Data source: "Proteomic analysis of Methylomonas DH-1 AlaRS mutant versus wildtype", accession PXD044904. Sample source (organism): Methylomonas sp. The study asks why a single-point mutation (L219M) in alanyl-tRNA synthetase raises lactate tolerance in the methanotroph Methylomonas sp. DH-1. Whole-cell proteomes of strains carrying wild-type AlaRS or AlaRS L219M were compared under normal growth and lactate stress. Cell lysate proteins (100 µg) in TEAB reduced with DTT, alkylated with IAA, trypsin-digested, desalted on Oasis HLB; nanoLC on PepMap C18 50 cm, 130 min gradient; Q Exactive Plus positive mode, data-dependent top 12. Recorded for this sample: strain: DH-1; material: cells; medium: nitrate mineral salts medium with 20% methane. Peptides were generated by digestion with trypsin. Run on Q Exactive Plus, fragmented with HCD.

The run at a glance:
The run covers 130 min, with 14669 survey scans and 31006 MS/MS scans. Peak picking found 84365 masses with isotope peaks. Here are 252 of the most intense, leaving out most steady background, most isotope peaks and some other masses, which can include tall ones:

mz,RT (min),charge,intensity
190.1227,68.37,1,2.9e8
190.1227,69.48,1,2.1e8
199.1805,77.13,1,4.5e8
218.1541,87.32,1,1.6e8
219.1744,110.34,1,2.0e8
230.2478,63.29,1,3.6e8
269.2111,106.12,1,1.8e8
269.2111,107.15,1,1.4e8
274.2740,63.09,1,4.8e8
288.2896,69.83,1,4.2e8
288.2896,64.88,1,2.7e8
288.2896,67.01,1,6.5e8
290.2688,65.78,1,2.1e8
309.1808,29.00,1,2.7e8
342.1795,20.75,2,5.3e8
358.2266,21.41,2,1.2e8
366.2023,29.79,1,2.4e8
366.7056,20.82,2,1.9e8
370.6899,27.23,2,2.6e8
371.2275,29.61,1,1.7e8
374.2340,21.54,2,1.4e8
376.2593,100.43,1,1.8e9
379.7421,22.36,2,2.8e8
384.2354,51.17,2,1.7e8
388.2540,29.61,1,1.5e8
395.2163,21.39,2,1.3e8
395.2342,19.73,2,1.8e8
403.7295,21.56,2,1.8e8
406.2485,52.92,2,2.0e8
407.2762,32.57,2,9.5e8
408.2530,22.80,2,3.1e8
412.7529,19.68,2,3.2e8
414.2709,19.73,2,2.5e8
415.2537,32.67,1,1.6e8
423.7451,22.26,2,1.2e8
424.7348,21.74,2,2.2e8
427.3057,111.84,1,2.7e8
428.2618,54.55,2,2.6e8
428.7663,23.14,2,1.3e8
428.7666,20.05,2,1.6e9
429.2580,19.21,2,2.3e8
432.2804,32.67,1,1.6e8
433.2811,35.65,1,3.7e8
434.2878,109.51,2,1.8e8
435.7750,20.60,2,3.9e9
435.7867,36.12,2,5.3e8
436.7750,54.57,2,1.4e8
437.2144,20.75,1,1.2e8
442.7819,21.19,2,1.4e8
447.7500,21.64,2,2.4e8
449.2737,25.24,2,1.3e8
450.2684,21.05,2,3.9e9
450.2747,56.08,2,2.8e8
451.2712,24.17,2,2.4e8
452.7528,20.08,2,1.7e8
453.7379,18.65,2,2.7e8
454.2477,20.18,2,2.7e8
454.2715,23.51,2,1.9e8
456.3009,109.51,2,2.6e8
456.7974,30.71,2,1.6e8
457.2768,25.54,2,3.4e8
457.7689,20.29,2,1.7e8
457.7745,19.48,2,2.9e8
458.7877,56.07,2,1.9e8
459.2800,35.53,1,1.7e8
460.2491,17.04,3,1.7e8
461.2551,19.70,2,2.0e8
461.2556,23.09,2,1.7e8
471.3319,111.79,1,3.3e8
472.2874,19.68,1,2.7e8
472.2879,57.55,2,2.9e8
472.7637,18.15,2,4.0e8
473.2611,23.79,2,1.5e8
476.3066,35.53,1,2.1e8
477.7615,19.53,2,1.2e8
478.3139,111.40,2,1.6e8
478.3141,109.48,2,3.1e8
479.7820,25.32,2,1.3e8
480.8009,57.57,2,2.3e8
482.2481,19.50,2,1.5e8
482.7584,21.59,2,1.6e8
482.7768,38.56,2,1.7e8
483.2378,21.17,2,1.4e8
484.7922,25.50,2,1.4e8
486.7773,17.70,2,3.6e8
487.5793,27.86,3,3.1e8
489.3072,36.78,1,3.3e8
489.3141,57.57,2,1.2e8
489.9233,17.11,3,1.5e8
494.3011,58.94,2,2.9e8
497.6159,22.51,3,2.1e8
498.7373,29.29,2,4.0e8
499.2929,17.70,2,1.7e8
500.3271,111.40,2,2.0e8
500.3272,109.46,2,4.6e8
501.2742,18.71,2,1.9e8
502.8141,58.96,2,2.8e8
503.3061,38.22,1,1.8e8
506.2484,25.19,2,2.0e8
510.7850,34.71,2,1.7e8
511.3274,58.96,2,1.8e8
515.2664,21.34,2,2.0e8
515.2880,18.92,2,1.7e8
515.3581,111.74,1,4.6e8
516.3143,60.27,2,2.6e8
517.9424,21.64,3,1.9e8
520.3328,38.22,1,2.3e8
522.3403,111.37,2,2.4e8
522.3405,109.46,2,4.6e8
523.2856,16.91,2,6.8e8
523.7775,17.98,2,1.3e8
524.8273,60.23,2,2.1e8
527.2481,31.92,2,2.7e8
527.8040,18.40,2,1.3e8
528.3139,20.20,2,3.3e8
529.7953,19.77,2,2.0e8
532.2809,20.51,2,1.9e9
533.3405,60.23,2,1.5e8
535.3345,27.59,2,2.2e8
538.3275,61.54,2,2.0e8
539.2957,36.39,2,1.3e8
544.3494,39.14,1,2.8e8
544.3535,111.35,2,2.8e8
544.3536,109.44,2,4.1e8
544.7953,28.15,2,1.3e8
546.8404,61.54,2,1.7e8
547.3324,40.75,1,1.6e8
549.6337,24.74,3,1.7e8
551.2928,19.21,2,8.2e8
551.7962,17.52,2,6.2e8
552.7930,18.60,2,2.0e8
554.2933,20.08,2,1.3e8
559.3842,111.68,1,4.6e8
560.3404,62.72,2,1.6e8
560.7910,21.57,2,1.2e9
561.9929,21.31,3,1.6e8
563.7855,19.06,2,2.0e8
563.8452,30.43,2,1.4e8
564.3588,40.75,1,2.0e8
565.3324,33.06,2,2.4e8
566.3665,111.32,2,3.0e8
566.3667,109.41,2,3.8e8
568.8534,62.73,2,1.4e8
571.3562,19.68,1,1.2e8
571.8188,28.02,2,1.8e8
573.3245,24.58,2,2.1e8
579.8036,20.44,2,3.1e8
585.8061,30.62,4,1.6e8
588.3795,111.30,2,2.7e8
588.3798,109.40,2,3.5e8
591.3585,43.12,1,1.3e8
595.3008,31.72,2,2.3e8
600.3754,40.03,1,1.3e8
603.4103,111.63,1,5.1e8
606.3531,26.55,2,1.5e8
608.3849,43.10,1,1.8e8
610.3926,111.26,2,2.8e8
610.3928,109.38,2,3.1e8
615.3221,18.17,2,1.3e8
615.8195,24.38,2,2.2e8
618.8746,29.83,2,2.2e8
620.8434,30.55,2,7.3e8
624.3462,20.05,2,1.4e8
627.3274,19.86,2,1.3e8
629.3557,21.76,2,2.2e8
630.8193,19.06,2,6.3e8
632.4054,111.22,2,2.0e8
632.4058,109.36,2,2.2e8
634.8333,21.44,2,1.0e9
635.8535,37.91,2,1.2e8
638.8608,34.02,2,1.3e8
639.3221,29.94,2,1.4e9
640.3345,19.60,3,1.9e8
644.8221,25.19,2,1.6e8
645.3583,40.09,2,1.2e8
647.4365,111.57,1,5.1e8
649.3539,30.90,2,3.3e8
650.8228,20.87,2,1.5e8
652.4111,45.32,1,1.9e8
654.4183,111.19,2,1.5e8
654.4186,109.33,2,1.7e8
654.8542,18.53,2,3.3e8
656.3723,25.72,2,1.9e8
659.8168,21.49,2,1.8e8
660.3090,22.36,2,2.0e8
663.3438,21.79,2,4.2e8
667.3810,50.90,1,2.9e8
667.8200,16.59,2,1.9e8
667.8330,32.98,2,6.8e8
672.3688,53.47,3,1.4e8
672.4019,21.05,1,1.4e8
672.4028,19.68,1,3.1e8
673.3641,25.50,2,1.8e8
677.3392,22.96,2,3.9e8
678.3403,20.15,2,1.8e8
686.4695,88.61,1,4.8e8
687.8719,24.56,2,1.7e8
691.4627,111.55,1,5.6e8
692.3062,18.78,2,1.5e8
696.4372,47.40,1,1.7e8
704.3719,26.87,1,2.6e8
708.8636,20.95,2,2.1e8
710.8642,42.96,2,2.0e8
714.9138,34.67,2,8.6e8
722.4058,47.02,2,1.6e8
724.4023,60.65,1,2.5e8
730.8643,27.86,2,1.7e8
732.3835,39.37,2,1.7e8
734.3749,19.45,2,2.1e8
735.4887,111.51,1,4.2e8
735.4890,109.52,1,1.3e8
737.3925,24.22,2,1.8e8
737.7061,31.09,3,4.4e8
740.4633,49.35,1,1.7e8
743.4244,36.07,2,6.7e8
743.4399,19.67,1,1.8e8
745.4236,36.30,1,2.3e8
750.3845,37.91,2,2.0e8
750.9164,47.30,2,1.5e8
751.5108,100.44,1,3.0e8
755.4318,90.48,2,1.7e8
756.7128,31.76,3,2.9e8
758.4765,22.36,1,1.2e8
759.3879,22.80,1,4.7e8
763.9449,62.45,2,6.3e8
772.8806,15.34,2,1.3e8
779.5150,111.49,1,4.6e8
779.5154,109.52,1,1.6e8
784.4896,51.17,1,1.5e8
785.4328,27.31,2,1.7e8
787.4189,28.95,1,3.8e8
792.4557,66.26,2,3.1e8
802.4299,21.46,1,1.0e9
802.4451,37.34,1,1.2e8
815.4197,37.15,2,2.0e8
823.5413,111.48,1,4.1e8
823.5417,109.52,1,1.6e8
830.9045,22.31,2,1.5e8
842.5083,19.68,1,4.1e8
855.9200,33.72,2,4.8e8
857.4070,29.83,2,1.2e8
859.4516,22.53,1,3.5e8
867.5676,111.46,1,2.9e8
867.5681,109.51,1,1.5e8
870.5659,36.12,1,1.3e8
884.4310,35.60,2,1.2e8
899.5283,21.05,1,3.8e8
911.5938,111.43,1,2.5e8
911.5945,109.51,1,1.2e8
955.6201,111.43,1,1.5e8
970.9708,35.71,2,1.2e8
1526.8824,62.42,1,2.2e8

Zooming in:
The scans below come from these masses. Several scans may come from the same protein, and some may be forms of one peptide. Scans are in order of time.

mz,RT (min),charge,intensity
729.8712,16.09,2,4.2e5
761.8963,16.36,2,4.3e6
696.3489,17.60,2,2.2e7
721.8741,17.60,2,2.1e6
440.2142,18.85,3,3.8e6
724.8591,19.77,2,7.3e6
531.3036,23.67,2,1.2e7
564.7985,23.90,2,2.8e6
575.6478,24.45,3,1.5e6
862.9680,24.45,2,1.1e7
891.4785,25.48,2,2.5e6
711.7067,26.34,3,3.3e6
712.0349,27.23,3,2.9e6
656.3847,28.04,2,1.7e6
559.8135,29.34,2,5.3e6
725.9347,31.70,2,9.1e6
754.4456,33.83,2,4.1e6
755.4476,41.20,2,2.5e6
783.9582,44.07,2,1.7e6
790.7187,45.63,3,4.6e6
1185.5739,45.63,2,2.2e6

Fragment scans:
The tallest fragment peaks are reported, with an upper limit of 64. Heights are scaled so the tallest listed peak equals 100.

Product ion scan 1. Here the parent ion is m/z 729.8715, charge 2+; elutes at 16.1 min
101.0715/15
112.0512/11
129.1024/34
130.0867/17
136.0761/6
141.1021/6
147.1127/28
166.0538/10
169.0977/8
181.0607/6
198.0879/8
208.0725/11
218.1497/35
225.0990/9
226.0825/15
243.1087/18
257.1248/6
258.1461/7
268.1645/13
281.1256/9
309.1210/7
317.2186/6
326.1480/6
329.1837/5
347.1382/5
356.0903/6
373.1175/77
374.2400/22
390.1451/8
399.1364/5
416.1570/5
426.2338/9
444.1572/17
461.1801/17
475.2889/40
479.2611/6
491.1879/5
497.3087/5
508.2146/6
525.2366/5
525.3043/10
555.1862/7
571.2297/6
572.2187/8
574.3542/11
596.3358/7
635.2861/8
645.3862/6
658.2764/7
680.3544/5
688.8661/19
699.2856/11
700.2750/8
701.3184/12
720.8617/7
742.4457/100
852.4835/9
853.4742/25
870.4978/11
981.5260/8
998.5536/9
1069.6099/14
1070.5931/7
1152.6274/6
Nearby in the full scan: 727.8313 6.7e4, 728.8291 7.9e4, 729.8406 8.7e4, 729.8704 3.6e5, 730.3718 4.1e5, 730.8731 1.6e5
Ion assignments:
147.1127	y1 +K
218.1497	y2 +A
317.2186	y3 +V
374.2400	y4 +G
475.2889	y5 +T
574.3542	y6 +V
645.3862	y7 +A
742.4457	y8 +P
870.4978	y9 +Q
998.5536	y10 +Q
1069.6099	y11 +A
243.1087	b2 +QN
390.1451	b3 +M(ox)
461.1801	b4 +A
129.1024	y1-H2O
130.0867	y1-NH3
852.4835	y9-H2O
853.4742	y9-NH3
981.5260	y10-NH3
225.0990	b2-H2O
226.0825	b2-NH3
326.1480	b3-CH4SO
373.1175	b3-NH3
444.1572	b4-NH3
571.2297	b5-H2O
572.2187	b5-NH3
699.2856	b6-H2O
700.2750	b6-NH3
101.0715	a1
720.8617	parent-H2O^2+
141.1021	internal-PA-CO
169.0977	internal-PA
257.1248	internal-QQ
258.1461	internal-VTG
268.1645	internal-PAV
329.1837	internal-AVTG
347.1382	internal-M(ox)AQ
426.2338	internal-PAVTG
525.3043	internal-PAVTGV
Suggested sequence: QNM(ox)AQQPAVTGVAK
Confidence: very strong
Competing matches: none
From: Uncharacterized protein (A1356_06350, A0A291IFA6, Methylomonas koyamae)

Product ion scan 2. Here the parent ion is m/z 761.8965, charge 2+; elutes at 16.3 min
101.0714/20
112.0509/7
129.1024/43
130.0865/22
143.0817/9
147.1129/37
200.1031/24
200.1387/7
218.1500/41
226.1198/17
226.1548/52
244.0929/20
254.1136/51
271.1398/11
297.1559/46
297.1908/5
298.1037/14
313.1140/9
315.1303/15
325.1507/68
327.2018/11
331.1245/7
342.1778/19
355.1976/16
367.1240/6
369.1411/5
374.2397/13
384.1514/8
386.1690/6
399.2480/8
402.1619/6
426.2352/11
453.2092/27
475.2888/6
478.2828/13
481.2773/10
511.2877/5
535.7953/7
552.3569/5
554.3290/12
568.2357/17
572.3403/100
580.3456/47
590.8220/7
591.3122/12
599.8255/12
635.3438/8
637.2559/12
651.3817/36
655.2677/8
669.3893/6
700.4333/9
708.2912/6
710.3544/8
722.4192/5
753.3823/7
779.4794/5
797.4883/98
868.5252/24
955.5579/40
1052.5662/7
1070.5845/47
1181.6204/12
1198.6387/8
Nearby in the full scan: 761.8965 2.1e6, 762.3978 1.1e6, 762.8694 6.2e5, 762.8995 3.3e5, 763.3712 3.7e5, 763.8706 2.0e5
Ion assignments:
147.1129	y1 +K
218.1500	y2 +A
374.2397	y4 +GV
475.2888	y5 +T
572.3403	y6 +P
700.4333	y7 +K
797.4883	y8 +P
399.2480	y8^2+
868.5252	y9 +A
955.5579	y10 +S
478.2828	y10^2+
1070.5845	y11 +D
535.7953	y11^2+
1198.6387	y12 +Q
599.8255	y12^2+
635.3438	y13^2+ +A
254.1136	b3 +(pyro)-QAA
325.1507	b4 +A
453.2092	b5 +Q
568.2357	b6 +D
655.2677	b7 +S
129.1024	y1-H2O
130.0865	y1-NH3
200.1387	y2-H2O
554.3290	y6-H2O
779.4794	y8-H2O
1052.5662	y11-H2O
1181.6204	y12-NH3
590.8220	y12-H2O^2+
591.3122	y12-NH3^2+
637.2559	b7-H2O
708.2912	b8-H2O
226.1198	a3
297.1559	a4
753.3823	parent-NH3^2+
143.0817	internal-AA
200.1031	internal-AQ
226.1548	internal-PK
244.0929	internal-QD
271.1398	internal-AAQ
297.1908	internal-APK
313.1140	internal-QDS-H2O
315.1303	internal-AQD
327.2018	internal-KPT
331.1245	internal-QDS
342.1778	internal-AAAQ
355.1976	internal-PTGV
386.1690	internal-AAQD
402.1619	internal-AQDS
426.2352	internal-PTGVA
481.2773	internal-PKPTG
580.3456	internal-PKPTGV
101.0714	Imm-Q
Suggested sequence: (pyro)-QAAAQDSAPKPTGVAK
Confidence: very strong
Competing matches: none
From: Uncharacterized protein (A1356_06350, A0A291IFA6, Methylomonas koyamae)

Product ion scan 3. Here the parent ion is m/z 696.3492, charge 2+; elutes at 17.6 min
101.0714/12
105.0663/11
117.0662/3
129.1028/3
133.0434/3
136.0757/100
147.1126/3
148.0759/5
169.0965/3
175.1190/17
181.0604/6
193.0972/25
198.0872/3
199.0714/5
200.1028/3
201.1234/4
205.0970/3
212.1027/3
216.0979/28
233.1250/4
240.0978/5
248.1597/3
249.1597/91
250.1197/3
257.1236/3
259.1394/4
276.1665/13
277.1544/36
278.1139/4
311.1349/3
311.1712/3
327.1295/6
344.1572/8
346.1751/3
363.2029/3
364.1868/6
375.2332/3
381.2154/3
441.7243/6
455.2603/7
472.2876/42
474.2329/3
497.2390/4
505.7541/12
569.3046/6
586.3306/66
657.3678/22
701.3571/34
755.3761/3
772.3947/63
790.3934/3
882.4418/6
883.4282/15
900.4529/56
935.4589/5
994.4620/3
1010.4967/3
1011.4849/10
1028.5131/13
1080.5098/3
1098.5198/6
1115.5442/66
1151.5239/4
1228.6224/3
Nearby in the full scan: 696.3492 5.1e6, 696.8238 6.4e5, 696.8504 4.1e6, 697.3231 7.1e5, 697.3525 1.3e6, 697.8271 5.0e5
Ion assignments:
175.1190	y1 +R
276.1665	y2 +T
375.2332	y3 +V
472.2876	y4 +P
586.3306	y5 +N
701.3571	y6 +D
772.3947	y7 +A
900.4529	y8 +Q
1028.5131	y9 +Q
1115.5442	y10 +S
1228.6224	y11 +L
277.1544	b2 +YL
364.1868	b3 +S
455.2603	y4-NH3
569.3046	y5-NH3
882.4418	y8-H2O
883.4282	y8-NH3
441.7243	y8-H2O^2+
1010.4967	y9-H2O
1011.4849	y9-NH3
505.7541	y9-H2O^2+
346.1751	b3-H2O
474.2329	b4-H2O
1098.5198	b10-H2O
249.1597	a2
198.0872	internal-SQ-H2O
200.1028	internal-QA
201.1234	internal-LS
212.1027	internal-NP
216.0979	internal-SQ
257.1236	internal-QQ
311.1712	internal-NPV
327.1295	internal-DNP
344.1572	internal-SQQ
101.0714	Imm-Q
136.0757	Imm-Y
Suggested sequence: YLSQQADNPVTR
Confidence: very strong
Competing matches: none
From: Uncharacterized protein (A1356_06350, A0A291IFA6, Methylomonas koyamae)

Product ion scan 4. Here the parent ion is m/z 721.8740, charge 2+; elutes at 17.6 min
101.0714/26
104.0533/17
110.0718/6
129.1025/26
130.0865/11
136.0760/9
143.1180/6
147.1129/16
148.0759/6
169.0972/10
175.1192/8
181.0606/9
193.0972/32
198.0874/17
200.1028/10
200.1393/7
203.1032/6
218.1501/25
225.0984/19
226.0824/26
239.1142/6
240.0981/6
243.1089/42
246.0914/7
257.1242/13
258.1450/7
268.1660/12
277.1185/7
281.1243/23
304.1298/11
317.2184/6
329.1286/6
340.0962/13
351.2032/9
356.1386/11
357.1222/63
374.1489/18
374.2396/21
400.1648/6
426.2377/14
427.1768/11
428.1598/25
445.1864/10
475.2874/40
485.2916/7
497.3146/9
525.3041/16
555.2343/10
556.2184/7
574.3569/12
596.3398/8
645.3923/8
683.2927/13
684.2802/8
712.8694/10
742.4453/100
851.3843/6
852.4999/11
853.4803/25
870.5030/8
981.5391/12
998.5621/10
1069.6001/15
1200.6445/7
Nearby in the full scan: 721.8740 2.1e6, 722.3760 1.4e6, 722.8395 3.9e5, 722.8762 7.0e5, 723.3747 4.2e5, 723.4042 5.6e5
Relative to scan 1, the neutral mass is about 15.99 Da lighter. Recurring here: that scan's y4, y5, y6, y7, y8, y9, y10 and y11. Shifted by that mass: that scan's b3 to 374.1489, b4 to 445.1864.
Ion assignments:
147.1129	y1 +K
218.1501	y2 +A
317.2184	y3 +V
374.2396	y4 +G
475.2874	y5 +T
574.3569	y6 +V
645.3923	y7 +A
742.4453	y8 +P
870.5030	y9 +Q
998.5621	y10 +Q
1069.6001	y11 +A
1200.6445	y12 +M
243.1089	b2 +QN
374.1489	b3 +M
445.1864	b4 +A
129.1025	y1-H2O
130.0865	y1-NH3
200.1393	y2-H2O
852.4999	y9-H2O
853.4803	y9-NH3
981.5391	y10-NH3
225.0984	b2-H2O
226.0824	b2-NH3
356.1386	b3-H2O
357.1222	b3-NH3
427.1768	b4-H2O
428.1598	b4-NH3
555.2343	b5-H2O
556.2184	b5-NH3
683.2927	b6-H2O
684.2802	b6-NH3
851.3843	b8-H2O
101.0714	a1
712.8694	parent-H2O^2+
169.0972	internal-PA
200.1028	internal-AQ
246.0914	internal-NM
257.1242	internal-QQ
258.1450	internal-VTG
268.1660	internal-PAV
426.2377	internal-PAVTG
525.3041	internal-PAVTGV
104.0533	Imm-M
Suggested sequence: QNMAQQPAVTGVAK
Confidence: very strong
Competing matches: none
From: Uncharacterized protein (A1356_06350, A0A291IFA6, Methylomonas koyamae)

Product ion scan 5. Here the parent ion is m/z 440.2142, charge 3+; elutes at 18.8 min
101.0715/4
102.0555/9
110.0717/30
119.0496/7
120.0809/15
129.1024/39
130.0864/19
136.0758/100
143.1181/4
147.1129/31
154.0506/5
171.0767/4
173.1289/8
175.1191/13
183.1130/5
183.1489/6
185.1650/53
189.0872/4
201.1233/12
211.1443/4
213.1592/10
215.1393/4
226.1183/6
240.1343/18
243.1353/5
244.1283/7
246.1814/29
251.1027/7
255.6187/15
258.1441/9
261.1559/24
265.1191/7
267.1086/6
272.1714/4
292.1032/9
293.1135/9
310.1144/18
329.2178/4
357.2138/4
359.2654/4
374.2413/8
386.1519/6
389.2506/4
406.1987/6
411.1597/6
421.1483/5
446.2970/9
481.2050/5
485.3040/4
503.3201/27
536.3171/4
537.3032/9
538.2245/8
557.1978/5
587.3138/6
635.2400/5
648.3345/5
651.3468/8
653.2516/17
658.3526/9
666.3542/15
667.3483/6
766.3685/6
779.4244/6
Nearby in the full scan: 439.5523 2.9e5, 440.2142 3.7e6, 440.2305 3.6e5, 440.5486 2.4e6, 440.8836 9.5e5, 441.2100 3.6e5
Ion assignments:
147.1129	y1 +K
246.1814	y2 +V
359.2654	y3 +I
446.2970	y4 +S
503.3201	y5 +G
310.1144	b3 +GDH
538.2245	b5 +EV
653.2516	b6 +D
129.1024	y1-H2O
130.0864	y1-NH3
215.1393	y4-NH3^2+
485.3040	y5-H2O
292.1032	b3-H2O
421.1483	b4-H2O
635.2400	b6-H2O
173.1289	internal-SI-CO
183.1130	internal-SI-H2O
185.1650	internal-IV-CO
201.1233	internal-SI
213.1592	internal-IV
240.1343	internal-GSI-H2O
258.1441	internal-GSI
267.1086	internal-HE
357.2138	internal-GSIV
481.2050	internal-DHEV
102.0555	Imm-E
110.0717	Imm-H
136.0758	Imm-Y
Suggested sequence: GDHEVDYGSIVK
Confidence: very strong
Competing matches: none
From: Tol-Pal system protein TolR (tolR, A0A177LZV8, Methylomonas methanica)

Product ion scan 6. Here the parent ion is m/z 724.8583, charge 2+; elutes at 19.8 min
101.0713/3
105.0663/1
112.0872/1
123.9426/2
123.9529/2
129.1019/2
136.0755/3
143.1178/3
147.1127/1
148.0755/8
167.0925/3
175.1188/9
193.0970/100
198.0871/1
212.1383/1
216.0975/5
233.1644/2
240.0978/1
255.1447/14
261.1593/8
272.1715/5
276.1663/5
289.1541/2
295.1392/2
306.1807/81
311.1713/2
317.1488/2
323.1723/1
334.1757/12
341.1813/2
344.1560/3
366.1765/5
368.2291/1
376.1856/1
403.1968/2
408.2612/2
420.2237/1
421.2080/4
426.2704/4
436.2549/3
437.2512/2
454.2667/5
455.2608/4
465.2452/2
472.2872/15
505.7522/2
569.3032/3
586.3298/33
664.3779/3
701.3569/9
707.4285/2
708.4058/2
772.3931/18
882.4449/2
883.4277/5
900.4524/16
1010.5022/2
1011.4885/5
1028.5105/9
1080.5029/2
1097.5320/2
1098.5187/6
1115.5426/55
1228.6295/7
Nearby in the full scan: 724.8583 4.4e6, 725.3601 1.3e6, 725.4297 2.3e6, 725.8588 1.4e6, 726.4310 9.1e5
Relative to scan 3, this peptide measures about 57.02 Da heavier. The peaks in common include scan 3's y4, y5, y6, y7, y8, y9, y10 and y11. Moved by the same mass: scan 3's b2 to 334.1757, b3 to 421.2080.
Ion assignments:
175.1188	y1 +R
276.1663	y2 +T
472.2872	y4 +PV
586.3298	y5 +N
701.3569	y6 +D
772.3931	y7 +A
900.4524	y8 +Q
1028.5105	y9 +Q
1115.5426	y10 +S
1228.6295	y11 +L
334.1757	b2 +(cam)-YL
421.2080	b3 +S
455.2608	y4-NH3
569.3032	y5-NH3
882.4449	y8-H2O
883.4277	y8-NH3
1010.5022	y9-H2O
1011.4885	y9-NH3
505.7522	y9-H2O^2+
1097.5320	y10-H2O
1098.5187	y10-NH3
403.1968	b3-H2O
193.0970	a1
306.1807	a2
198.0871	internal-SQ-H2O
216.0975	internal-SQ
311.1713	internal-NPV
344.1560	internal-SQQ
101.0713	Imm-Q
112.0872	Imm-R-NH3
136.0755	Imm-Y
Suggested sequence: (cam)-YLSQQADNPVTR
Confidence: moderate
Competing matches: none
From: Uncharacterized protein (A1356_06350, A0A291IFA6, Methylomonas koyamae), if the peptide is right

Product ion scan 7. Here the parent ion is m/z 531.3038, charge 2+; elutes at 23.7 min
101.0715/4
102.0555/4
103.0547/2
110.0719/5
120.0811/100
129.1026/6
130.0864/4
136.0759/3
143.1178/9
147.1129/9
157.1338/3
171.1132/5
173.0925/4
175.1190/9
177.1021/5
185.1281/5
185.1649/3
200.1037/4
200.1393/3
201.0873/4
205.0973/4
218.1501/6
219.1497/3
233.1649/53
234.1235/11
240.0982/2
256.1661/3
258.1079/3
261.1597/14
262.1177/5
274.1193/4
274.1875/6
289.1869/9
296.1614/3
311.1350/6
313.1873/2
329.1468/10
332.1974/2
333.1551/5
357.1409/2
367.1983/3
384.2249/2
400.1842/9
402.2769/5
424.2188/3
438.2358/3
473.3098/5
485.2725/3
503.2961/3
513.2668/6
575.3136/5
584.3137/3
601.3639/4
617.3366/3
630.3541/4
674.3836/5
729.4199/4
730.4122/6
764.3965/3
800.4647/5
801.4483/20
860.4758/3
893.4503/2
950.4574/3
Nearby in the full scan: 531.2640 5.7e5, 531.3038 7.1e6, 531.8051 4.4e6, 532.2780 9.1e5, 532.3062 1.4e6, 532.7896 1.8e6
Ion assignments:
147.1129	y1 +K
218.1501	y2 +A
289.1869	y3 +A
473.3098	y5 +AL
601.3639	y6 +Q
730.4122	y7 +E
801.4483	y8 +A
261.1597	b2 +FL
332.1974	b3 +A
129.1026	y1-H2O
130.0864	y1-NH3
200.1393	y2-H2O
233.1649	a2
157.1338	internal-LA-CO
173.0925	internal-AE-CO
185.1281	internal-LA
200.1037	internal-QA
201.0873	internal-AE
240.0982	internal-EQ-H2O
256.1661	internal-ALA
258.1079	internal-EQ
311.1350	internal-AEQ-H2O
313.1873	internal-QAL
329.1468	internal-AEQ
384.2249	internal-QALA
400.1842	internal-AEQA
101.0715	Imm-Q
102.0555	Imm-E
120.0811	Imm-F
Suggested sequence: FLAEQALAAK
Confidence: very strong
Competing matches: none
From: Uncharacterized protein (A1356_06350, A0A291IFA6, Methylomonas koyamae)

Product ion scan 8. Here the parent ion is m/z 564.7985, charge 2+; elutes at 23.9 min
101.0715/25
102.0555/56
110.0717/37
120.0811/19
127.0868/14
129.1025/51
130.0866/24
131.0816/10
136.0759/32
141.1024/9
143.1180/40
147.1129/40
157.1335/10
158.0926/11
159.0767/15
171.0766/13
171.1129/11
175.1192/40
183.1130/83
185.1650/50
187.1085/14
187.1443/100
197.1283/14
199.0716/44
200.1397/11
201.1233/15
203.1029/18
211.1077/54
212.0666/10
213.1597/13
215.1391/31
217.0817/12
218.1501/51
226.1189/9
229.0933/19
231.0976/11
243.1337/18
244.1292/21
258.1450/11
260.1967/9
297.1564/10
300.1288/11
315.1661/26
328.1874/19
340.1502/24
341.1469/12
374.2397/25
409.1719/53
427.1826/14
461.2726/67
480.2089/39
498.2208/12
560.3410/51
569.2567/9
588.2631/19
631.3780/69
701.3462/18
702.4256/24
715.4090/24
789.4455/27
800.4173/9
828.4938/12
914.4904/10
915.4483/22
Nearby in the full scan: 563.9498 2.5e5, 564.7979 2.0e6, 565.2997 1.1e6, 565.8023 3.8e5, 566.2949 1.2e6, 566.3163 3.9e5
Ion assignments:
147.1129	y1 +K
218.1501	y2 +A
374.2397	y4 +GV
461.2726	y5 +S
560.3410	y6 +V
631.3780	y7 +A
789.4455	y9 +SA
211.1077	b2 +(pyro)-QV
340.1502	b3 +E
427.1826	b4 +S
498.2208	b5 +A
569.2567	b6 +A
129.1025	y1-H2O
130.0866	y1-NH3
200.1397	y2-H2O
201.1233	y2-NH3
409.1719	b4-H2O
480.2089	b5-H2O
183.1130	a2
131.0816	internal-SA-CO
143.1180	internal-AV-CO
159.0767	internal-SA
171.1129	internal-AV
187.1085	internal-VS
199.0716	internal-ES-H2O
217.0817	internal-ES
226.1189	internal-VSG-H2O
244.1292	internal-VSG
258.1450	internal-AVS
315.1661	internal-AVSG
101.0715	Imm-Q
102.0555	Imm-E
Suggested sequence: (pyro)-QVESAAVSGVAK
Confidence: very strong
Competing matches: none
From: Uncharacterized protein (A1356_06350, A0A291IFA6, Methylomonas koyamae)

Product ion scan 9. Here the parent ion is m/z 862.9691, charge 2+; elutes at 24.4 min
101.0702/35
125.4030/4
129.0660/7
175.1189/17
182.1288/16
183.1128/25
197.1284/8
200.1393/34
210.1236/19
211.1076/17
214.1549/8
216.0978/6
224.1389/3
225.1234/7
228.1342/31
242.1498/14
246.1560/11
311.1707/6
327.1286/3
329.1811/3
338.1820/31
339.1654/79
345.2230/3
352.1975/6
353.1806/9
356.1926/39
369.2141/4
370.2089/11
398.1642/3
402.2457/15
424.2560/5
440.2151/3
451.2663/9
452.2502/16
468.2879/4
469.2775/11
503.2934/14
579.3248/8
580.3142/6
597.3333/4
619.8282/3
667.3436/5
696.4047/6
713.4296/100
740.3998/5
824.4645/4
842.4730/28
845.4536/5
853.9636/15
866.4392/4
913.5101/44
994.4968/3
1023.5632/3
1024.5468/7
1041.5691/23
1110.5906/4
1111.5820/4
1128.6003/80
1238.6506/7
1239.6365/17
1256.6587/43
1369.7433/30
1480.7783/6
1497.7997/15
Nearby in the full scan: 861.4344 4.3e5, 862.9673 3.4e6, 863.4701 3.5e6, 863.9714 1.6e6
Ion assignments:
175.1189	y1 +R
246.1560	y2 +A
345.2230	y3 +V
402.2457	y4 +G
503.2934	y5 +T
713.4296	y7 +PL
842.4730	y8 +E
913.5101	y9 +A
1041.5691	y10 +Q
1128.6003	y11 +S
1256.6587	y12 +Q
1369.7433	y13 +L
1497.7997	y14 +Q
228.1342	b2 +QV
356.1926	b3 +Q
469.2775	b4 +L
597.3333	b5 +Q
696.4047	y7-NH3
824.4645	y8-H2O
1023.5632	y10-H2O
1024.5468	y10-NH3
1110.5906	y11-H2O
1111.5820	y11-NH3
1238.6506	y12-H2O
1239.6365	y12-NH3
619.8282	y12-H2O^2+
1480.7783	y14-NH3
740.3998	y14-H2O^2+
210.1236	b2-H2O
211.1076	b2-NH3
338.1820	b3-H2O
339.1654	b3-NH3
451.2663	b4-H2O
452.2502	b4-NH3
579.3248	b5-H2O
580.3142	b5-NH3
667.3436	b6-NH3
866.4392	b8-NH3
994.4968	b9-H2O
101.0702	a1
200.1393	a2
853.9636	parent-H2O^2+
214.1549	internal-QL-CO
216.0978	internal-QS
242.1498	internal-QL
311.1707	internal-LQS-H2O
329.1811	internal-LQS
369.2141	internal-PLTG
370.2089	internal-QLQ
Suggested sequence: QVQLQSQAEPLTGVAR
Confidence: very strong
Competing matches: none
From: Uncharacterized protein (A1356_06350, A0A291IFA6, Methylomonas koyamae)

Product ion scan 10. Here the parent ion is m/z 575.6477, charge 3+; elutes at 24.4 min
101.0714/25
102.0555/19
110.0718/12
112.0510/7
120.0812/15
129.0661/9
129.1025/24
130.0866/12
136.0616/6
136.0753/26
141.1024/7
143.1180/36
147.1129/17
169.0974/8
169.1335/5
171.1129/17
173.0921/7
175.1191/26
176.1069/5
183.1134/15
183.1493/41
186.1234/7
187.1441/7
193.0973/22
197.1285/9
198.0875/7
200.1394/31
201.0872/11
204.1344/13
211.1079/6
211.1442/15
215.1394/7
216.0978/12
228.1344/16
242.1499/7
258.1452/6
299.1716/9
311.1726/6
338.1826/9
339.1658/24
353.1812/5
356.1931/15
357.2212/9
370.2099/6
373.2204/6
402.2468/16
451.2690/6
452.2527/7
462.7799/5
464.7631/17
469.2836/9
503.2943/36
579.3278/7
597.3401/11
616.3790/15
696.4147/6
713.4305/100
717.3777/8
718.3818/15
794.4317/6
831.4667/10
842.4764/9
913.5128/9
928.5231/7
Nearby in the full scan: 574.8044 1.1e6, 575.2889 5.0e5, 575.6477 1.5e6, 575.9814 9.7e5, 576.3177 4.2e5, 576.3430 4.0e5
Same neutral mass as scan 9, in a different charge state and at about the same time. The peaks in common include that scan's b3, b5, y1, y4, y5, y7, y8 and y9.
Ion assignments:
175.1191	y1 +R
402.2468	y4 +GVA
503.2943	y5 +T
616.3790	y6 +L
713.4305	y7 +P
357.2212	y7^2+
842.4764	y8 +E
913.5128	y9 +A
228.1344	b2 +QV
356.1931	b3 +Q
597.3401	b5 +LQ
211.1079	b2-NH3
338.1826	b3-H2O
339.1658	b3-NH3
451.2690	b4-H2O
452.2527	b4-NH3
579.3278	b5-H2O
101.0714	a1
200.1394	a2
143.1180	internal-VA-CO
171.1129	internal-VA
173.0921	internal-AE-CO
183.1493	internal-PL-CO
187.1441	internal-LT-CO
197.1285	internal-LT-H2O
198.0875	internal-QS-H2O
201.0872	internal-AE
211.1442	internal-PL
215.1394	internal-LT
216.0978	internal-QS
242.1499	internal-QL
258.1452	internal-TGV
370.2099	internal-QLQ
102.0555	Imm-E
Suggested sequence: QVQLQSQAEPLTGVAR
Confidence: very strong
Competing matches: none
From: Uncharacterized protein (A1356_06350, A0A291IFA6, Methylomonas koyamae)

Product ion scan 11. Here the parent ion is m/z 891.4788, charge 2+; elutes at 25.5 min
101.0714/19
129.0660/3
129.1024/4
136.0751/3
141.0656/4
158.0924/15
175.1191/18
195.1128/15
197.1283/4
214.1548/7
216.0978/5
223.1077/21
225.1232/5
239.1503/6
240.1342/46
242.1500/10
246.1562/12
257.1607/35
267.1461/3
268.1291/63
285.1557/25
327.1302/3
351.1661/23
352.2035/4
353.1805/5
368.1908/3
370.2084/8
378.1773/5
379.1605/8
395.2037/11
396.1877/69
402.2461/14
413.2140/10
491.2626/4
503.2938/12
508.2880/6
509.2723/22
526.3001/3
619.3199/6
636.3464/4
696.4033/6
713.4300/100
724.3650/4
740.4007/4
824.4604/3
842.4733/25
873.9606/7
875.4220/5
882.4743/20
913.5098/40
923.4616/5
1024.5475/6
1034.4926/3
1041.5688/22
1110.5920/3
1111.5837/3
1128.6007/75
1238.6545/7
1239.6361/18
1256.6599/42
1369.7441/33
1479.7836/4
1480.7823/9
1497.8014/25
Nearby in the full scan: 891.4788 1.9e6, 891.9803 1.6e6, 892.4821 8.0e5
Ion assignments: no ion series assigned
Suggested sequence: unassigned

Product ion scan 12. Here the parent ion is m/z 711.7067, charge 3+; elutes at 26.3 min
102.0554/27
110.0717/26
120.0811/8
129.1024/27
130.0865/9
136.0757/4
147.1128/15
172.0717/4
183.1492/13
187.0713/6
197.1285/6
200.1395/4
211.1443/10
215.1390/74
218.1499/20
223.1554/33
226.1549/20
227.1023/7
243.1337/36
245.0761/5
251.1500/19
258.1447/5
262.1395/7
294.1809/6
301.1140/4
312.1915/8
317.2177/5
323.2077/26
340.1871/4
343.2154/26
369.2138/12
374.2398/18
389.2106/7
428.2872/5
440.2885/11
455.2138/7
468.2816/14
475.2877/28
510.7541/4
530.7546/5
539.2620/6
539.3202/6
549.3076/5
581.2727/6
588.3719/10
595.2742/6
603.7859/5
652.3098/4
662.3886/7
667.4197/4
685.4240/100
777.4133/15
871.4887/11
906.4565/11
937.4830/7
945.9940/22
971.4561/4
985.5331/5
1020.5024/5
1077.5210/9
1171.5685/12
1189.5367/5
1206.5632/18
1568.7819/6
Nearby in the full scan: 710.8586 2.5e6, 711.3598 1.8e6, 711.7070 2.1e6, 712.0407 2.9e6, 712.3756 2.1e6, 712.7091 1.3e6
Ion assignments:
147.1128	y1 +K
218.1499	y2 +A
317.2177	y3 +V
374.2398	y4 +G
475.2877	y5 +T
588.3719	y6 +L
685.4240	y7 +P
343.2154	y7^2+
871.4887	y9 +GE
985.5331	y10 +N
1568.7819	y15
945.9940	y18^2+ +PPK
243.1337	b2 +LE
340.1871	b3 +P
662.3886	b6 +PKP
129.1024	y1-H2O
130.0865	y1-NH3
200.1395	y2-H2O
667.4197	y7-H2O
937.4830	y18-NH3^2+
215.1390	a2
312.1915	a3
172.0717	internal-NG
183.1492	internal-PL-CO
187.0713	internal-GE
211.1443	internal-PL
226.1549	internal-PK
227.1023	internal-EP
245.0761	internal-DE
258.1447	internal-TGV
301.1140	internal-ENG
323.2077	internal-PPK
369.2138	internal-PLTG
455.2138	internal-PELD
468.2816	internal-KPEL
539.3202	internal-PLTGVA
102.0554	Imm-E
Suggested sequence: LEPPKPELDENGEPLTGVAK
Confidence: very strong
Competing matches: none
From: a variant or close relative of Uncharacterized protein (A1356_06350, A0A291IFA6, Methylomonas koyamae)

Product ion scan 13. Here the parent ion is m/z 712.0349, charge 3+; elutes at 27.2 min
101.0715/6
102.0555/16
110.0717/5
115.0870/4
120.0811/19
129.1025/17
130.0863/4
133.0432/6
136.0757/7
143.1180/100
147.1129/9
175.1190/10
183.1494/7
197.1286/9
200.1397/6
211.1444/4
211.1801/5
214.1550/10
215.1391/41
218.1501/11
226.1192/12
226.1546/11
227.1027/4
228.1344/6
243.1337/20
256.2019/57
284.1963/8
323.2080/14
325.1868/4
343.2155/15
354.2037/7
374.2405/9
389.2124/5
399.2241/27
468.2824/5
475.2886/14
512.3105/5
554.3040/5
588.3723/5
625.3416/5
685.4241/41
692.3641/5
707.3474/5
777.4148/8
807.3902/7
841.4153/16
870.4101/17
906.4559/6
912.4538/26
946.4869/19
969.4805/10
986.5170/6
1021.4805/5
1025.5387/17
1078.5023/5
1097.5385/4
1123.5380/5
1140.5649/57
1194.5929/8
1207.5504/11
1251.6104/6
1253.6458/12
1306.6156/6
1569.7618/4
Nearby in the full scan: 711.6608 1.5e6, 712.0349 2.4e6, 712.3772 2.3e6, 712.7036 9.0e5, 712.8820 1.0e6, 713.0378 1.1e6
Relative to scan 12, the neutral mass is about 0.98 Da heavier. Shared peaks include scan 12's b2, y1, y2, y4, y5, y6, y7 and y7^2+. Shifted by that mass, divided by the ion's charge: scan 12's y10 to 986.5170, y15 to 1569.7618, y18^2+ to 946.4869.
Ion assignments:
147.1129	y1 +K
218.1501	y2 +A
374.2405	y4 +GV
475.2886	y5 +T
588.3723	y6 +L
685.4241	y7 +P
343.2155	y7^2+
986.5170	y10 +N(deam)GE
1569.7618	y15
946.4869	y18^2+ +PPK
243.1337	b2 +LE
129.1025	y1-H2O
130.0863	y1-NH3
200.1397	y2-H2O
399.2241	y8-NH3^2+
969.4805	y10-NH3
1097.5385	y11-H2O
215.1391	a2
228.1344	internal-GVA
323.2080	internal-PPK
468.2824	internal-KPEL
102.0555	Imm-E
Suggested sequence: LEPPKPELDEN(deam)GEPLTGVAK
Confidence: strong
Competing matches: none
From: a variant or close relative of Uncharacterized protein (A1356_06350, A0A291IFA6, Methylomonas koyamae)

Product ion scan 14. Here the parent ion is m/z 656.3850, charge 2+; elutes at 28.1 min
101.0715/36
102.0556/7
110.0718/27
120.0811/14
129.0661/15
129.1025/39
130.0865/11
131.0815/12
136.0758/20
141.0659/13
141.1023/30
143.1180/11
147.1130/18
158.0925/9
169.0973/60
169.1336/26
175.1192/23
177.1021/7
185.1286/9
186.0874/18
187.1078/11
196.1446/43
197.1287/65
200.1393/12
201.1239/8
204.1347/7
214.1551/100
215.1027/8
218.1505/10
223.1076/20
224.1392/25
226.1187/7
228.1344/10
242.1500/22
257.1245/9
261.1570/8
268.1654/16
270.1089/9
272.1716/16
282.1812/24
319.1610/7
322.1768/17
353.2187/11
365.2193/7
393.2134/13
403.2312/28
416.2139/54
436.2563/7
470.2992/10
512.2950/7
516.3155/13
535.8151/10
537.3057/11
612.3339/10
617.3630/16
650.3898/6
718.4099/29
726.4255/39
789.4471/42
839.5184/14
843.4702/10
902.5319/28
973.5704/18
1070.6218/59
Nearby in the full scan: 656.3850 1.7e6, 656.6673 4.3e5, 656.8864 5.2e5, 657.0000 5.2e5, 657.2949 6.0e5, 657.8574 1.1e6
Ion assignments:
147.1130	y1 +K
218.1505	y2 +A
403.2312	y4 +GQ
516.3155	y5 +I
617.3630	y6 +T
718.4099	y7 +T
789.4471	y8 +A
902.5319	y9 +L
973.5704	y10 +A
1070.6218	y11 +P
535.8151	y11^2+
242.1500	b2 +QL
129.1025	y1-H2O
130.0865	y1-NH3
200.1393	y2-H2O
201.1239	y2-NH3
224.1392	b2-H2O
322.1768	b3-NH3
393.2134	b4-NH3
101.0715	a1
214.1551	a2
257.1245	internal-GQA
282.1812	internal-LPA
353.2187	internal-PALA
Suggested sequence: QLPALATTIGQAK
Confidence: very strong
Competing matches: none
From: tRNA threonylcarbamoyladenosine dehydratase (A1356_05335, A0A291IL56, Methylomonas koyamae)

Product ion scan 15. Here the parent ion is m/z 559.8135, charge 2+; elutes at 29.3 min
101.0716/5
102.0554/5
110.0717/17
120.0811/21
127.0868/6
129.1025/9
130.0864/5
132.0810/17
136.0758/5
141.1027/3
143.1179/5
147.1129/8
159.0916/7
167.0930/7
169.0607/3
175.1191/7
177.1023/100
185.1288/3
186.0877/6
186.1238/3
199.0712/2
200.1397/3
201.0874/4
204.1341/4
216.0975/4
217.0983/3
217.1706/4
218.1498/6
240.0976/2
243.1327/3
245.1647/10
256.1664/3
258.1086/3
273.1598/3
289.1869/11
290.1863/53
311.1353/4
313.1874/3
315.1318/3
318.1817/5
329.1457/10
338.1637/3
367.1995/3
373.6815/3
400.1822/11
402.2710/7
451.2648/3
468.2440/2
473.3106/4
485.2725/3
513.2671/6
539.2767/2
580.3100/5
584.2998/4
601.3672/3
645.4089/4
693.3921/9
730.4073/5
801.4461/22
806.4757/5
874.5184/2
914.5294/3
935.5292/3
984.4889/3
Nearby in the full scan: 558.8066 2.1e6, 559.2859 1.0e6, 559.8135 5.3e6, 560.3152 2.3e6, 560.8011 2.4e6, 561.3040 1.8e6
Relative to scan 7, this peptide measures about 57.02 Da heavier. Shared peaks include that scan's y1, y2, y3, y5, y6, y7 and y8. Moved by the same mass: that scan's b2 to 318.1817.
Ion assignments:
147.1129	y1 +K
218.1498	y2 +A
289.1869	y3 +A
402.2710	y4 +L
473.3106	y5 +A
601.3672	y6 +Q
730.4073	y7 +E
801.4461	y8 +A
914.5294	y9 +L
318.1817	b2 +(cam)-FL
129.1025	y1-H2O
130.0864	y1-NH3
200.1397	y2-H2O
177.1023	a1
290.1863	a2
185.1288	internal-LA
201.0874	internal-AE
240.0976	internal-EQ-H2O
256.1664	internal-ALA
258.1086	internal-EQ
311.1353	internal-AEQ-H2O
313.1874	internal-QAL
329.1457	internal-AEQ
400.1822	internal-AEQA
101.0716	Imm-Q
102.0554	Imm-E
120.0811	Imm-F
Suggested sequence: (cam)-FLAEQALAAK
Confidence: strong
Competing matches: none
From: Uncharacterized protein (A1356_06350, A0A291IFA6, Methylomonas koyamae)

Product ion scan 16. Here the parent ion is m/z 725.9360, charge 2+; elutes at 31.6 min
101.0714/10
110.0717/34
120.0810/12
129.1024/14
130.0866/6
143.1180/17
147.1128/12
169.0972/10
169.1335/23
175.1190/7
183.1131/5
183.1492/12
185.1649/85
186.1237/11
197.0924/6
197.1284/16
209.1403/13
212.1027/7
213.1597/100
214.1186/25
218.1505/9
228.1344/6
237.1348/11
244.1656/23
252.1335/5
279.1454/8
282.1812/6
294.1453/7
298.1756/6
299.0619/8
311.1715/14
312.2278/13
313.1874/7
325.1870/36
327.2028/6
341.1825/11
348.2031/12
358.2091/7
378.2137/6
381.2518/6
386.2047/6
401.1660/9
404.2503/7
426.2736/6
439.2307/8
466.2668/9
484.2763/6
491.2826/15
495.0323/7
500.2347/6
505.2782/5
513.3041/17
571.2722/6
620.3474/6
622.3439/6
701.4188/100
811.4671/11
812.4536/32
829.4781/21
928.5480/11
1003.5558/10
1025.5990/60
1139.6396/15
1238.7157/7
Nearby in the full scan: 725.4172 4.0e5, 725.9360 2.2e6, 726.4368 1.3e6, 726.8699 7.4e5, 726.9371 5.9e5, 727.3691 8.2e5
Ion assignments:
147.1128	y1 +K
218.1505	y2 +A
404.2503	y4 +SV
491.2826	y5 +S
701.4188	y7 +PL
829.4781	y8 +Q
928.5480	y9 +V
1025.5990	y10 +P
513.3041	y10^2+
1139.6396	y11 +N
1238.7157	y12 +V
213.1597	b2 +LV
312.2278	b3 +V
426.2736	b4 +N
129.1024	y1-H2O
130.0866	y1-NH3
811.4671	y8-H2O
812.4536	y8-NH3
185.1649	a2
169.1335	internal-PV-CO
186.1237	internal-VN-CO
197.1284	internal-PV
212.1027	internal-NP
214.1186	internal-VN
228.1344	internal-VQ
298.1756	internal-PLS
311.1715	internal-VNP
313.1874	internal-VVN
325.1870	internal-PVQ
439.2307	internal-NPVQ
484.2763	internal-PLSSV
101.0714	Imm-Q
Suggested sequence: LVVNPVQPLSSVAK
Confidence: very strong
Competing matches: none
From: Uncharacterized protein (A1356_06350, A0A291IFA6, Methylomonas koyamae)

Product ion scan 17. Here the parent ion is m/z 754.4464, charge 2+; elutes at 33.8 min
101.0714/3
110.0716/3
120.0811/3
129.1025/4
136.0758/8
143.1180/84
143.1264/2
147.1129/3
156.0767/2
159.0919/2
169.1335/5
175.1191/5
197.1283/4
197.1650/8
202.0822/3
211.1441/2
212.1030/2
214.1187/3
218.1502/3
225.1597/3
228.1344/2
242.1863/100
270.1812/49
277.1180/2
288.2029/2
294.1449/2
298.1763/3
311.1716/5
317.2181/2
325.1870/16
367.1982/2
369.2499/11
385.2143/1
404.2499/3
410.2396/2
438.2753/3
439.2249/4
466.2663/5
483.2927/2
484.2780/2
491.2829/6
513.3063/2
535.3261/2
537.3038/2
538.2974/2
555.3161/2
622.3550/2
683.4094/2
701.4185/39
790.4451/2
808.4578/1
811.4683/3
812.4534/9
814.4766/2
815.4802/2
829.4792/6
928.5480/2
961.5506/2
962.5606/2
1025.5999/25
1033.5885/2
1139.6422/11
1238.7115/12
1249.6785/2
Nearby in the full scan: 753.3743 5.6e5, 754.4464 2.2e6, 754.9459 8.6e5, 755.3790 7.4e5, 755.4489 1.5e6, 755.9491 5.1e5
Relative to scan 16, the neutral mass is about 57.02 Da heavier. The peaks in common include scan 16's y5, y7, y8, y9, y10, y10^2+, y11 and y12. Shifted by that mass: that scan's b2 to 270.1812, b3 to 369.2499, b4 to 483.2927.
Ion assignments:
147.1129	y1 +K
218.1502	y2 +A
317.2181	y3 +V
404.2499	y4 +S
491.2829	y5 +S
701.4185	y7 +PL
829.4792	y8 +Q
928.5480	y9 +V
1025.5999	y10 +P
513.3063	y10^2+
1139.6422	y11 +N
1238.7115	y12 +V
270.1812	b2 +(cam)-LV
369.2499	b3 +V
483.2927	b4 +N
129.1025	y1-H2O
683.4094	y7-H2O
811.4683	y8-H2O
812.4534	y8-NH3
466.2663	b4-NH3
790.4451	b7-NH3
143.1180	a1
242.1863	a2
169.1335	internal-PV-CO
197.1283	internal-PV
211.1441	internal-PL
212.1030	internal-NP
214.1187	internal-VN
228.1344	internal-VQ
298.1763	internal-PLS
311.1716	internal-VNP
325.1870	internal-PVQ
410.2396	internal-VVNP
484.2780	internal-PLSSV
535.3261	internal-PVQPL
555.3161	internal-PLSSVA
622.3550	internal-PVQPLS
101.0714	Imm-Q
Suggested sequence: (cam)-LVVNPVQPLSSVAK
Confidence: weak
Competing matches: none
From: Uncharacterized protein (A1356_06350, A0A291IFA6, Methylomonas koyamae), if the peptide is right

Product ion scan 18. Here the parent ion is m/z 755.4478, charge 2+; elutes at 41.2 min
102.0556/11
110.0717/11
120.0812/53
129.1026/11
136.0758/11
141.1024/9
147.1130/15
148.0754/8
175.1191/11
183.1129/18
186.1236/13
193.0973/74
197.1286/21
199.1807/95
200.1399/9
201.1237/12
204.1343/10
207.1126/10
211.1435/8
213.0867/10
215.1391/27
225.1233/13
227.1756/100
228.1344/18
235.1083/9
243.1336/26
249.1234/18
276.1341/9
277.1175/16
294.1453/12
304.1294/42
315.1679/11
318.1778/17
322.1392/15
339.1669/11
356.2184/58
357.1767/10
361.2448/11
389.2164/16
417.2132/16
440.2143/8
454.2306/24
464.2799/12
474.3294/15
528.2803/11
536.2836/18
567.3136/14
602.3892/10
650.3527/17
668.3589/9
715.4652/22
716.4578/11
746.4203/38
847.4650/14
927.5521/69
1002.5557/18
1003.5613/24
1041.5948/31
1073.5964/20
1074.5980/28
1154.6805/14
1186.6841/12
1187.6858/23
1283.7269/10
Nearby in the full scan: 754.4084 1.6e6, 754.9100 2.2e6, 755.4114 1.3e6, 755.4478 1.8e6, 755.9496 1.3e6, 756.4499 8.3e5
Ion assignments:
147.1130	y1 +K
361.2448	y3 +TI
474.3294	y4 +L
602.3892	y5 +Q
715.4652	y6 +L
927.5521	y8 +PD
464.2799	y8^2+
1041.5948	y9 +N
1154.6805	y10 +I
1283.7269	y11 +E
227.1756	b2 +LL
356.2184	b3 +E
129.1026	y1-H2O
199.1807	a2
339.1669	internal-EIN-H2O
357.1767	internal-EIN
440.2143	internal-INPD
454.2306	internal-EINP
567.3136	internal-PDLQL
668.3589	internal-PDLQLT
102.0556	Imm-E
Suggested sequence: LLEINPDLQLTIK
Confidence: very strong
Competing matches: none
From: tRNA threonylcarbamoyladenosine dehydratase (A1356_05335, A0A291IL56, Methylomonas koyamae)

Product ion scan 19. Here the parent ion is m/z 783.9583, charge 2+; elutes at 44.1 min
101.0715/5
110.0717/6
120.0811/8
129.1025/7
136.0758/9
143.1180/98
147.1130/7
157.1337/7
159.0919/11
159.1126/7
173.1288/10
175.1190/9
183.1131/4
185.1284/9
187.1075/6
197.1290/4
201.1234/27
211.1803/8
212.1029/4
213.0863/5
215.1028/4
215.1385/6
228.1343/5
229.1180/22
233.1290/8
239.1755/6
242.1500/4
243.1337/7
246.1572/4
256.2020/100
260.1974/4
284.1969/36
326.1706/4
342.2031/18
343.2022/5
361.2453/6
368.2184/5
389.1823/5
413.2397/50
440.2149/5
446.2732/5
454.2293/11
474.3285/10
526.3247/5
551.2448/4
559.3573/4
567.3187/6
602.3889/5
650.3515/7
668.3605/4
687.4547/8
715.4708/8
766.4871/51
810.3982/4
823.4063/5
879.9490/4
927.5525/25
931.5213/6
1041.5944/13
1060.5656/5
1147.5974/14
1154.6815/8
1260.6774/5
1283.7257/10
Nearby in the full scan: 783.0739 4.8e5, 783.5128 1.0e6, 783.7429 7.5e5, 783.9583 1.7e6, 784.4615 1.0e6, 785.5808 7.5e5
Against scan 18, this peptide measures about 57.02 Da heavier. Recurring here: scan 18's y3, y4, y5, y6, y8, y9, y10 and y11. Shifted by that mass: scan 18's b2 to 284.1969, b3 to 413.2397.
Ion assignments:
147.1130	y1 +K
260.1974	y2 +I
361.2453	y3 +T
474.3285	y4 +L
602.3889	y5 +Q
715.4708	y6 +L
927.5525	y8 +PD
1041.5944	y9 +N
1154.6815	y10 +I
1283.7257	y11 +E
284.1969	b2 +(cam)-LL
413.2397	b3 +E
526.3247	b4 +I
129.1025	y1-H2O
143.1180	a1
256.2020	a2
197.1290	internal-LT-H2O
201.1234	internal-DL-CO
212.1029	internal-NP
213.0863	internal-PD
215.1385	internal-LT
228.1343	internal-IN
229.1180	internal-DL
242.1500	internal-LQ
243.1337	internal-LE
326.1706	internal-PDL
440.2149	internal-INPD
454.2293	internal-EINP
567.3187	internal-PDLQL
668.3605	internal-PDLQLT
101.0715	Imm-Q
Suggested sequence: (cam)-LLEINPDLQLTIK
Confidence: moderate
Competing matches: none
From: tRNA threonylcarbamoyladenosine dehydratase (A1356_05335, A0A291IL56, Methylomonas koyamae), if the peptide is right

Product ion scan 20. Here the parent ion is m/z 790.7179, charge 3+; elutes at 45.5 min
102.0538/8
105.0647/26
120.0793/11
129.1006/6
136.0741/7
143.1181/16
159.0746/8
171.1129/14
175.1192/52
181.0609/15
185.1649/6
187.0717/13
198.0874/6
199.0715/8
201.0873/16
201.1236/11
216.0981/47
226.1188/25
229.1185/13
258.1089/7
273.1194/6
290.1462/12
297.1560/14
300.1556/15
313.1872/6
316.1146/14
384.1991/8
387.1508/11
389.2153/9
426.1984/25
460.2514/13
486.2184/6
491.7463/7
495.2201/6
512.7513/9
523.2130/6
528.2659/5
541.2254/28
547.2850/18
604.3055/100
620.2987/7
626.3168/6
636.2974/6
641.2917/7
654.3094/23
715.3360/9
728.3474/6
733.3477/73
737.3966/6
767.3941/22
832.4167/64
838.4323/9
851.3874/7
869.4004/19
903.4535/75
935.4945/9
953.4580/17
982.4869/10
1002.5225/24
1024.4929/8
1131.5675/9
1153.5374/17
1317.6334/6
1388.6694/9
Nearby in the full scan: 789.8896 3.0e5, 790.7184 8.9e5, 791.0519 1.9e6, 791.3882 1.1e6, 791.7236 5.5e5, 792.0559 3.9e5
Ion assignments:
175.1192	y1 +R
290.1462	y2 +D
389.2153	y3 +V
460.2514	y4 +A
547.2850	y5 +S
604.3055	y6 +G
733.3477	y7 +E
832.4167	y8 +V
903.4535	y9 +A
1002.5225	y10 +V
1131.5675	y11 +E
1317.6334	y13 +DA
1388.6694	y14 +A
216.0981	b2 +SQ
641.2917	b6
869.4004	b8 +DL
982.4869	b9 +I
273.1194	y2-NH3
715.3360	y7-H2O
198.0874	b2-H2O
199.0715	b2-NH3
495.2201	b5-NH3
851.3874	b8-H2O
143.1181	internal-VA-CO
171.1129	internal-VA
187.0717	internal-AD
201.0873	internal-AE
201.1236	internal-DL-CO
226.1188	internal-QP
229.1185	internal-DL
258.1089	internal-ADA
297.1560	internal-PQA
300.1556	internal-IAD
316.1146	internal-AED
387.1508	internal-ADAE
426.1984	internal-PQAE
541.2254	internal-PQAED
654.3094	internal-PQAEDL
102.0538	Imm-E
Suggested sequence: SQPQAEDLIADAEVAVEGSAVDR
Confidence: very strong
Competing matches: none
From: Uncharacterized protein (A1356_06350, A0A291IFA6, Methylomonas koyamae)

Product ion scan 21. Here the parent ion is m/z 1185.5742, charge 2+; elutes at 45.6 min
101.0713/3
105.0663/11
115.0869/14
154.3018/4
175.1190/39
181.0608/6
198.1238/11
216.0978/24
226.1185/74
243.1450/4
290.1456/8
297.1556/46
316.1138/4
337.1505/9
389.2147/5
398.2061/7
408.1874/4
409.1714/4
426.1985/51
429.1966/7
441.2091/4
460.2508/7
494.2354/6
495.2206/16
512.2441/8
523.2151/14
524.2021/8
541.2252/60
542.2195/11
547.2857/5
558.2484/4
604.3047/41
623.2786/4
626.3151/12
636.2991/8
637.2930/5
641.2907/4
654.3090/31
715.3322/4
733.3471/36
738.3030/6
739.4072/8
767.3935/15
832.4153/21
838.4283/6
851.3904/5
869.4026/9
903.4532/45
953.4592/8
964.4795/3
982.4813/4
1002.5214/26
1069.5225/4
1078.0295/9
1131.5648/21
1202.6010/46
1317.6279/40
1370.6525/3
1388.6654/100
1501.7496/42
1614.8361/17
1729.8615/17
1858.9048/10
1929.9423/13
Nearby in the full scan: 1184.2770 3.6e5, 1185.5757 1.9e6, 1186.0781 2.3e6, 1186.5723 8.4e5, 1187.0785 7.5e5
Same neutral mass as scan 20, at another charge and at about the same time. Shared peaks include that scan's y6, y7, y8, y9, y10, y11, y13 and y14.
Ion assignments:
175.1190	y1 +R
290.1456	y2 +D
389.2147	y3 +V
460.2508	y4 +A
547.2857	y5 +S
604.3047	y6 +G
733.3471	y7 +E
832.4153	y8 +V
903.4532	y9 +A
1002.5214	y10 +V
1131.5648	y11 +E
1202.6010	y12 +A
1317.6279	y13 +D
1388.6654	y14 +A
1501.7496	y15 +I
1614.8361	y16 +L
1729.8615	y17 +D
1858.9048	y18 +E
1929.9423	y19 +A
1078.0295	y21^2+ +PQ
216.0978	b2 +SQ
441.2091	b4 +PQ
512.2441	b5 +A
641.2907	b6 +E
869.4026	b8 +DL
982.4813	b9 +I
715.3322	y7-H2O
1370.6525	y14-H2O
1069.5225	y21-NH3^2+
494.2354	b5-H2O
495.2206	b5-NH3
623.2786	b6-H2O
738.3030	b7-H2O
851.3904	b8-H2O
964.4795	b9-H2O
198.1238	internal-QP-CO
226.1185	internal-QP
297.1556	internal-PQA
316.1138	internal-AED
426.1985	internal-PQAE
429.1966	internal-AEDL
541.2252	internal-PQAED
654.3090	internal-PQAEDL
101.0713	Imm-Q
Suggested sequence: SQPQAEDLIADAEVAVEGSAVDR
Confidence: very strong
Competing matches: none
From: Uncharacterized protein (A1356_06350, A0A291IFA6, Methylomonas koyamae)

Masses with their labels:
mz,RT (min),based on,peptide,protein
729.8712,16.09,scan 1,QNM(ox)AQQPAVTGVAK,Uncharacterized protein (A0A291IFA6)
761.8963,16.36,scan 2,(pyro)-QAAAQDSAPKPTGVAK,Uncharacterized protein (A0A291IFA6)
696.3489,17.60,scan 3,YLSQQADNPVTR,Uncharacterized protein (A0A291IFA6)
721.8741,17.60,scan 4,QNMAQQPAVTGVAK,Uncharacterized protein (A0A291IFA6)
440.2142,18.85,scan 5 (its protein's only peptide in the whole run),GDHEVDYGSIVK,tolR (rests on one peptide)
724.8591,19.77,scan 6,(cam)-YLSQQADNPVTR (uncertain),"Uncharacterized protein (A0A291IFA6), if the peptide is right"
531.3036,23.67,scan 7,FLAEQALAAK,Uncharacterized protein (A0A291IFA6)
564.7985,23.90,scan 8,(pyro)-QVESAAVSGVAK,Uncharacterized protein (A0A291IFA6)
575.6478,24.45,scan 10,QVQLQSQAEPLTGVAR,Uncharacterized protein (A0A291IFA6)
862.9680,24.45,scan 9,QVQLQSQAEPLTGVAR,Uncharacterized protein (A0A291IFA6)
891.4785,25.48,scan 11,not assigned,-
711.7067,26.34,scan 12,LEPPKPELDENGEPLTGVAK,a variant or close relative of Uncharacterized protein (A0A291IFA6)
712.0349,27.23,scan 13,LEPPKPELDEN(deam)GEPLTGVAK,a variant or close relative of Uncharacterized protein (A0A291IFA6)
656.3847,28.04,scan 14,QLPALATTIGQAK,tRNA threonylcarbamoyladenosine dehydratase (A0A291IL56)
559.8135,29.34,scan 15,(cam)-FLAEQALAAK,Uncharacterized protein (A0A291IFA6)
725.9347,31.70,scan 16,LVVNPVQPLSSVAK,Uncharacterized protein (A0A291IFA6)
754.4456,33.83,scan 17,(cam)-LVVNPVQPLSSVAK (uncertain),"Uncharacterized protein (A0A291IFA6), if the peptide is right"
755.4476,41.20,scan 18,LLEINPDLQLTIK,tRNA threonylcarbamoyladenosine dehydratase (A0A291IL56)
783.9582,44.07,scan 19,(cam)-LLEINPDLQLTIK (uncertain),"tRNA threonylcarbamoyladenosine dehydratase (A0A291IL56), if the peptide is right"
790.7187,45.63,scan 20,SQPQAEDLIADAEVAVEGSAVDR,Uncharacterized protein (A0A291IFA6)
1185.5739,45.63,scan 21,SQPQAEDLIADAEVAVEGSAVDR,Uncharacterized protein (A0A291IFA6)

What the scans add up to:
- Scans 1, 2, 3, 4, 7, 8, 9, 10, 12, 13, 15, 16, 20 and 21: 9 peptides of Uncharacterized protein (A1356_06350, A0A291IFA6, Methylomonas koyamae) or of its close relatives. Scans 6 and 17 may belong here too.
- Scans 14 and 18: 2 peptides of tRNA threonylcarbamoyladenosine dehydratase (A1356_05335, A0A291IL56, Methylomonas koyamae). These scans cover residues 67-79 and 87-99 of its 250 residues. Scan 19 may belong here too.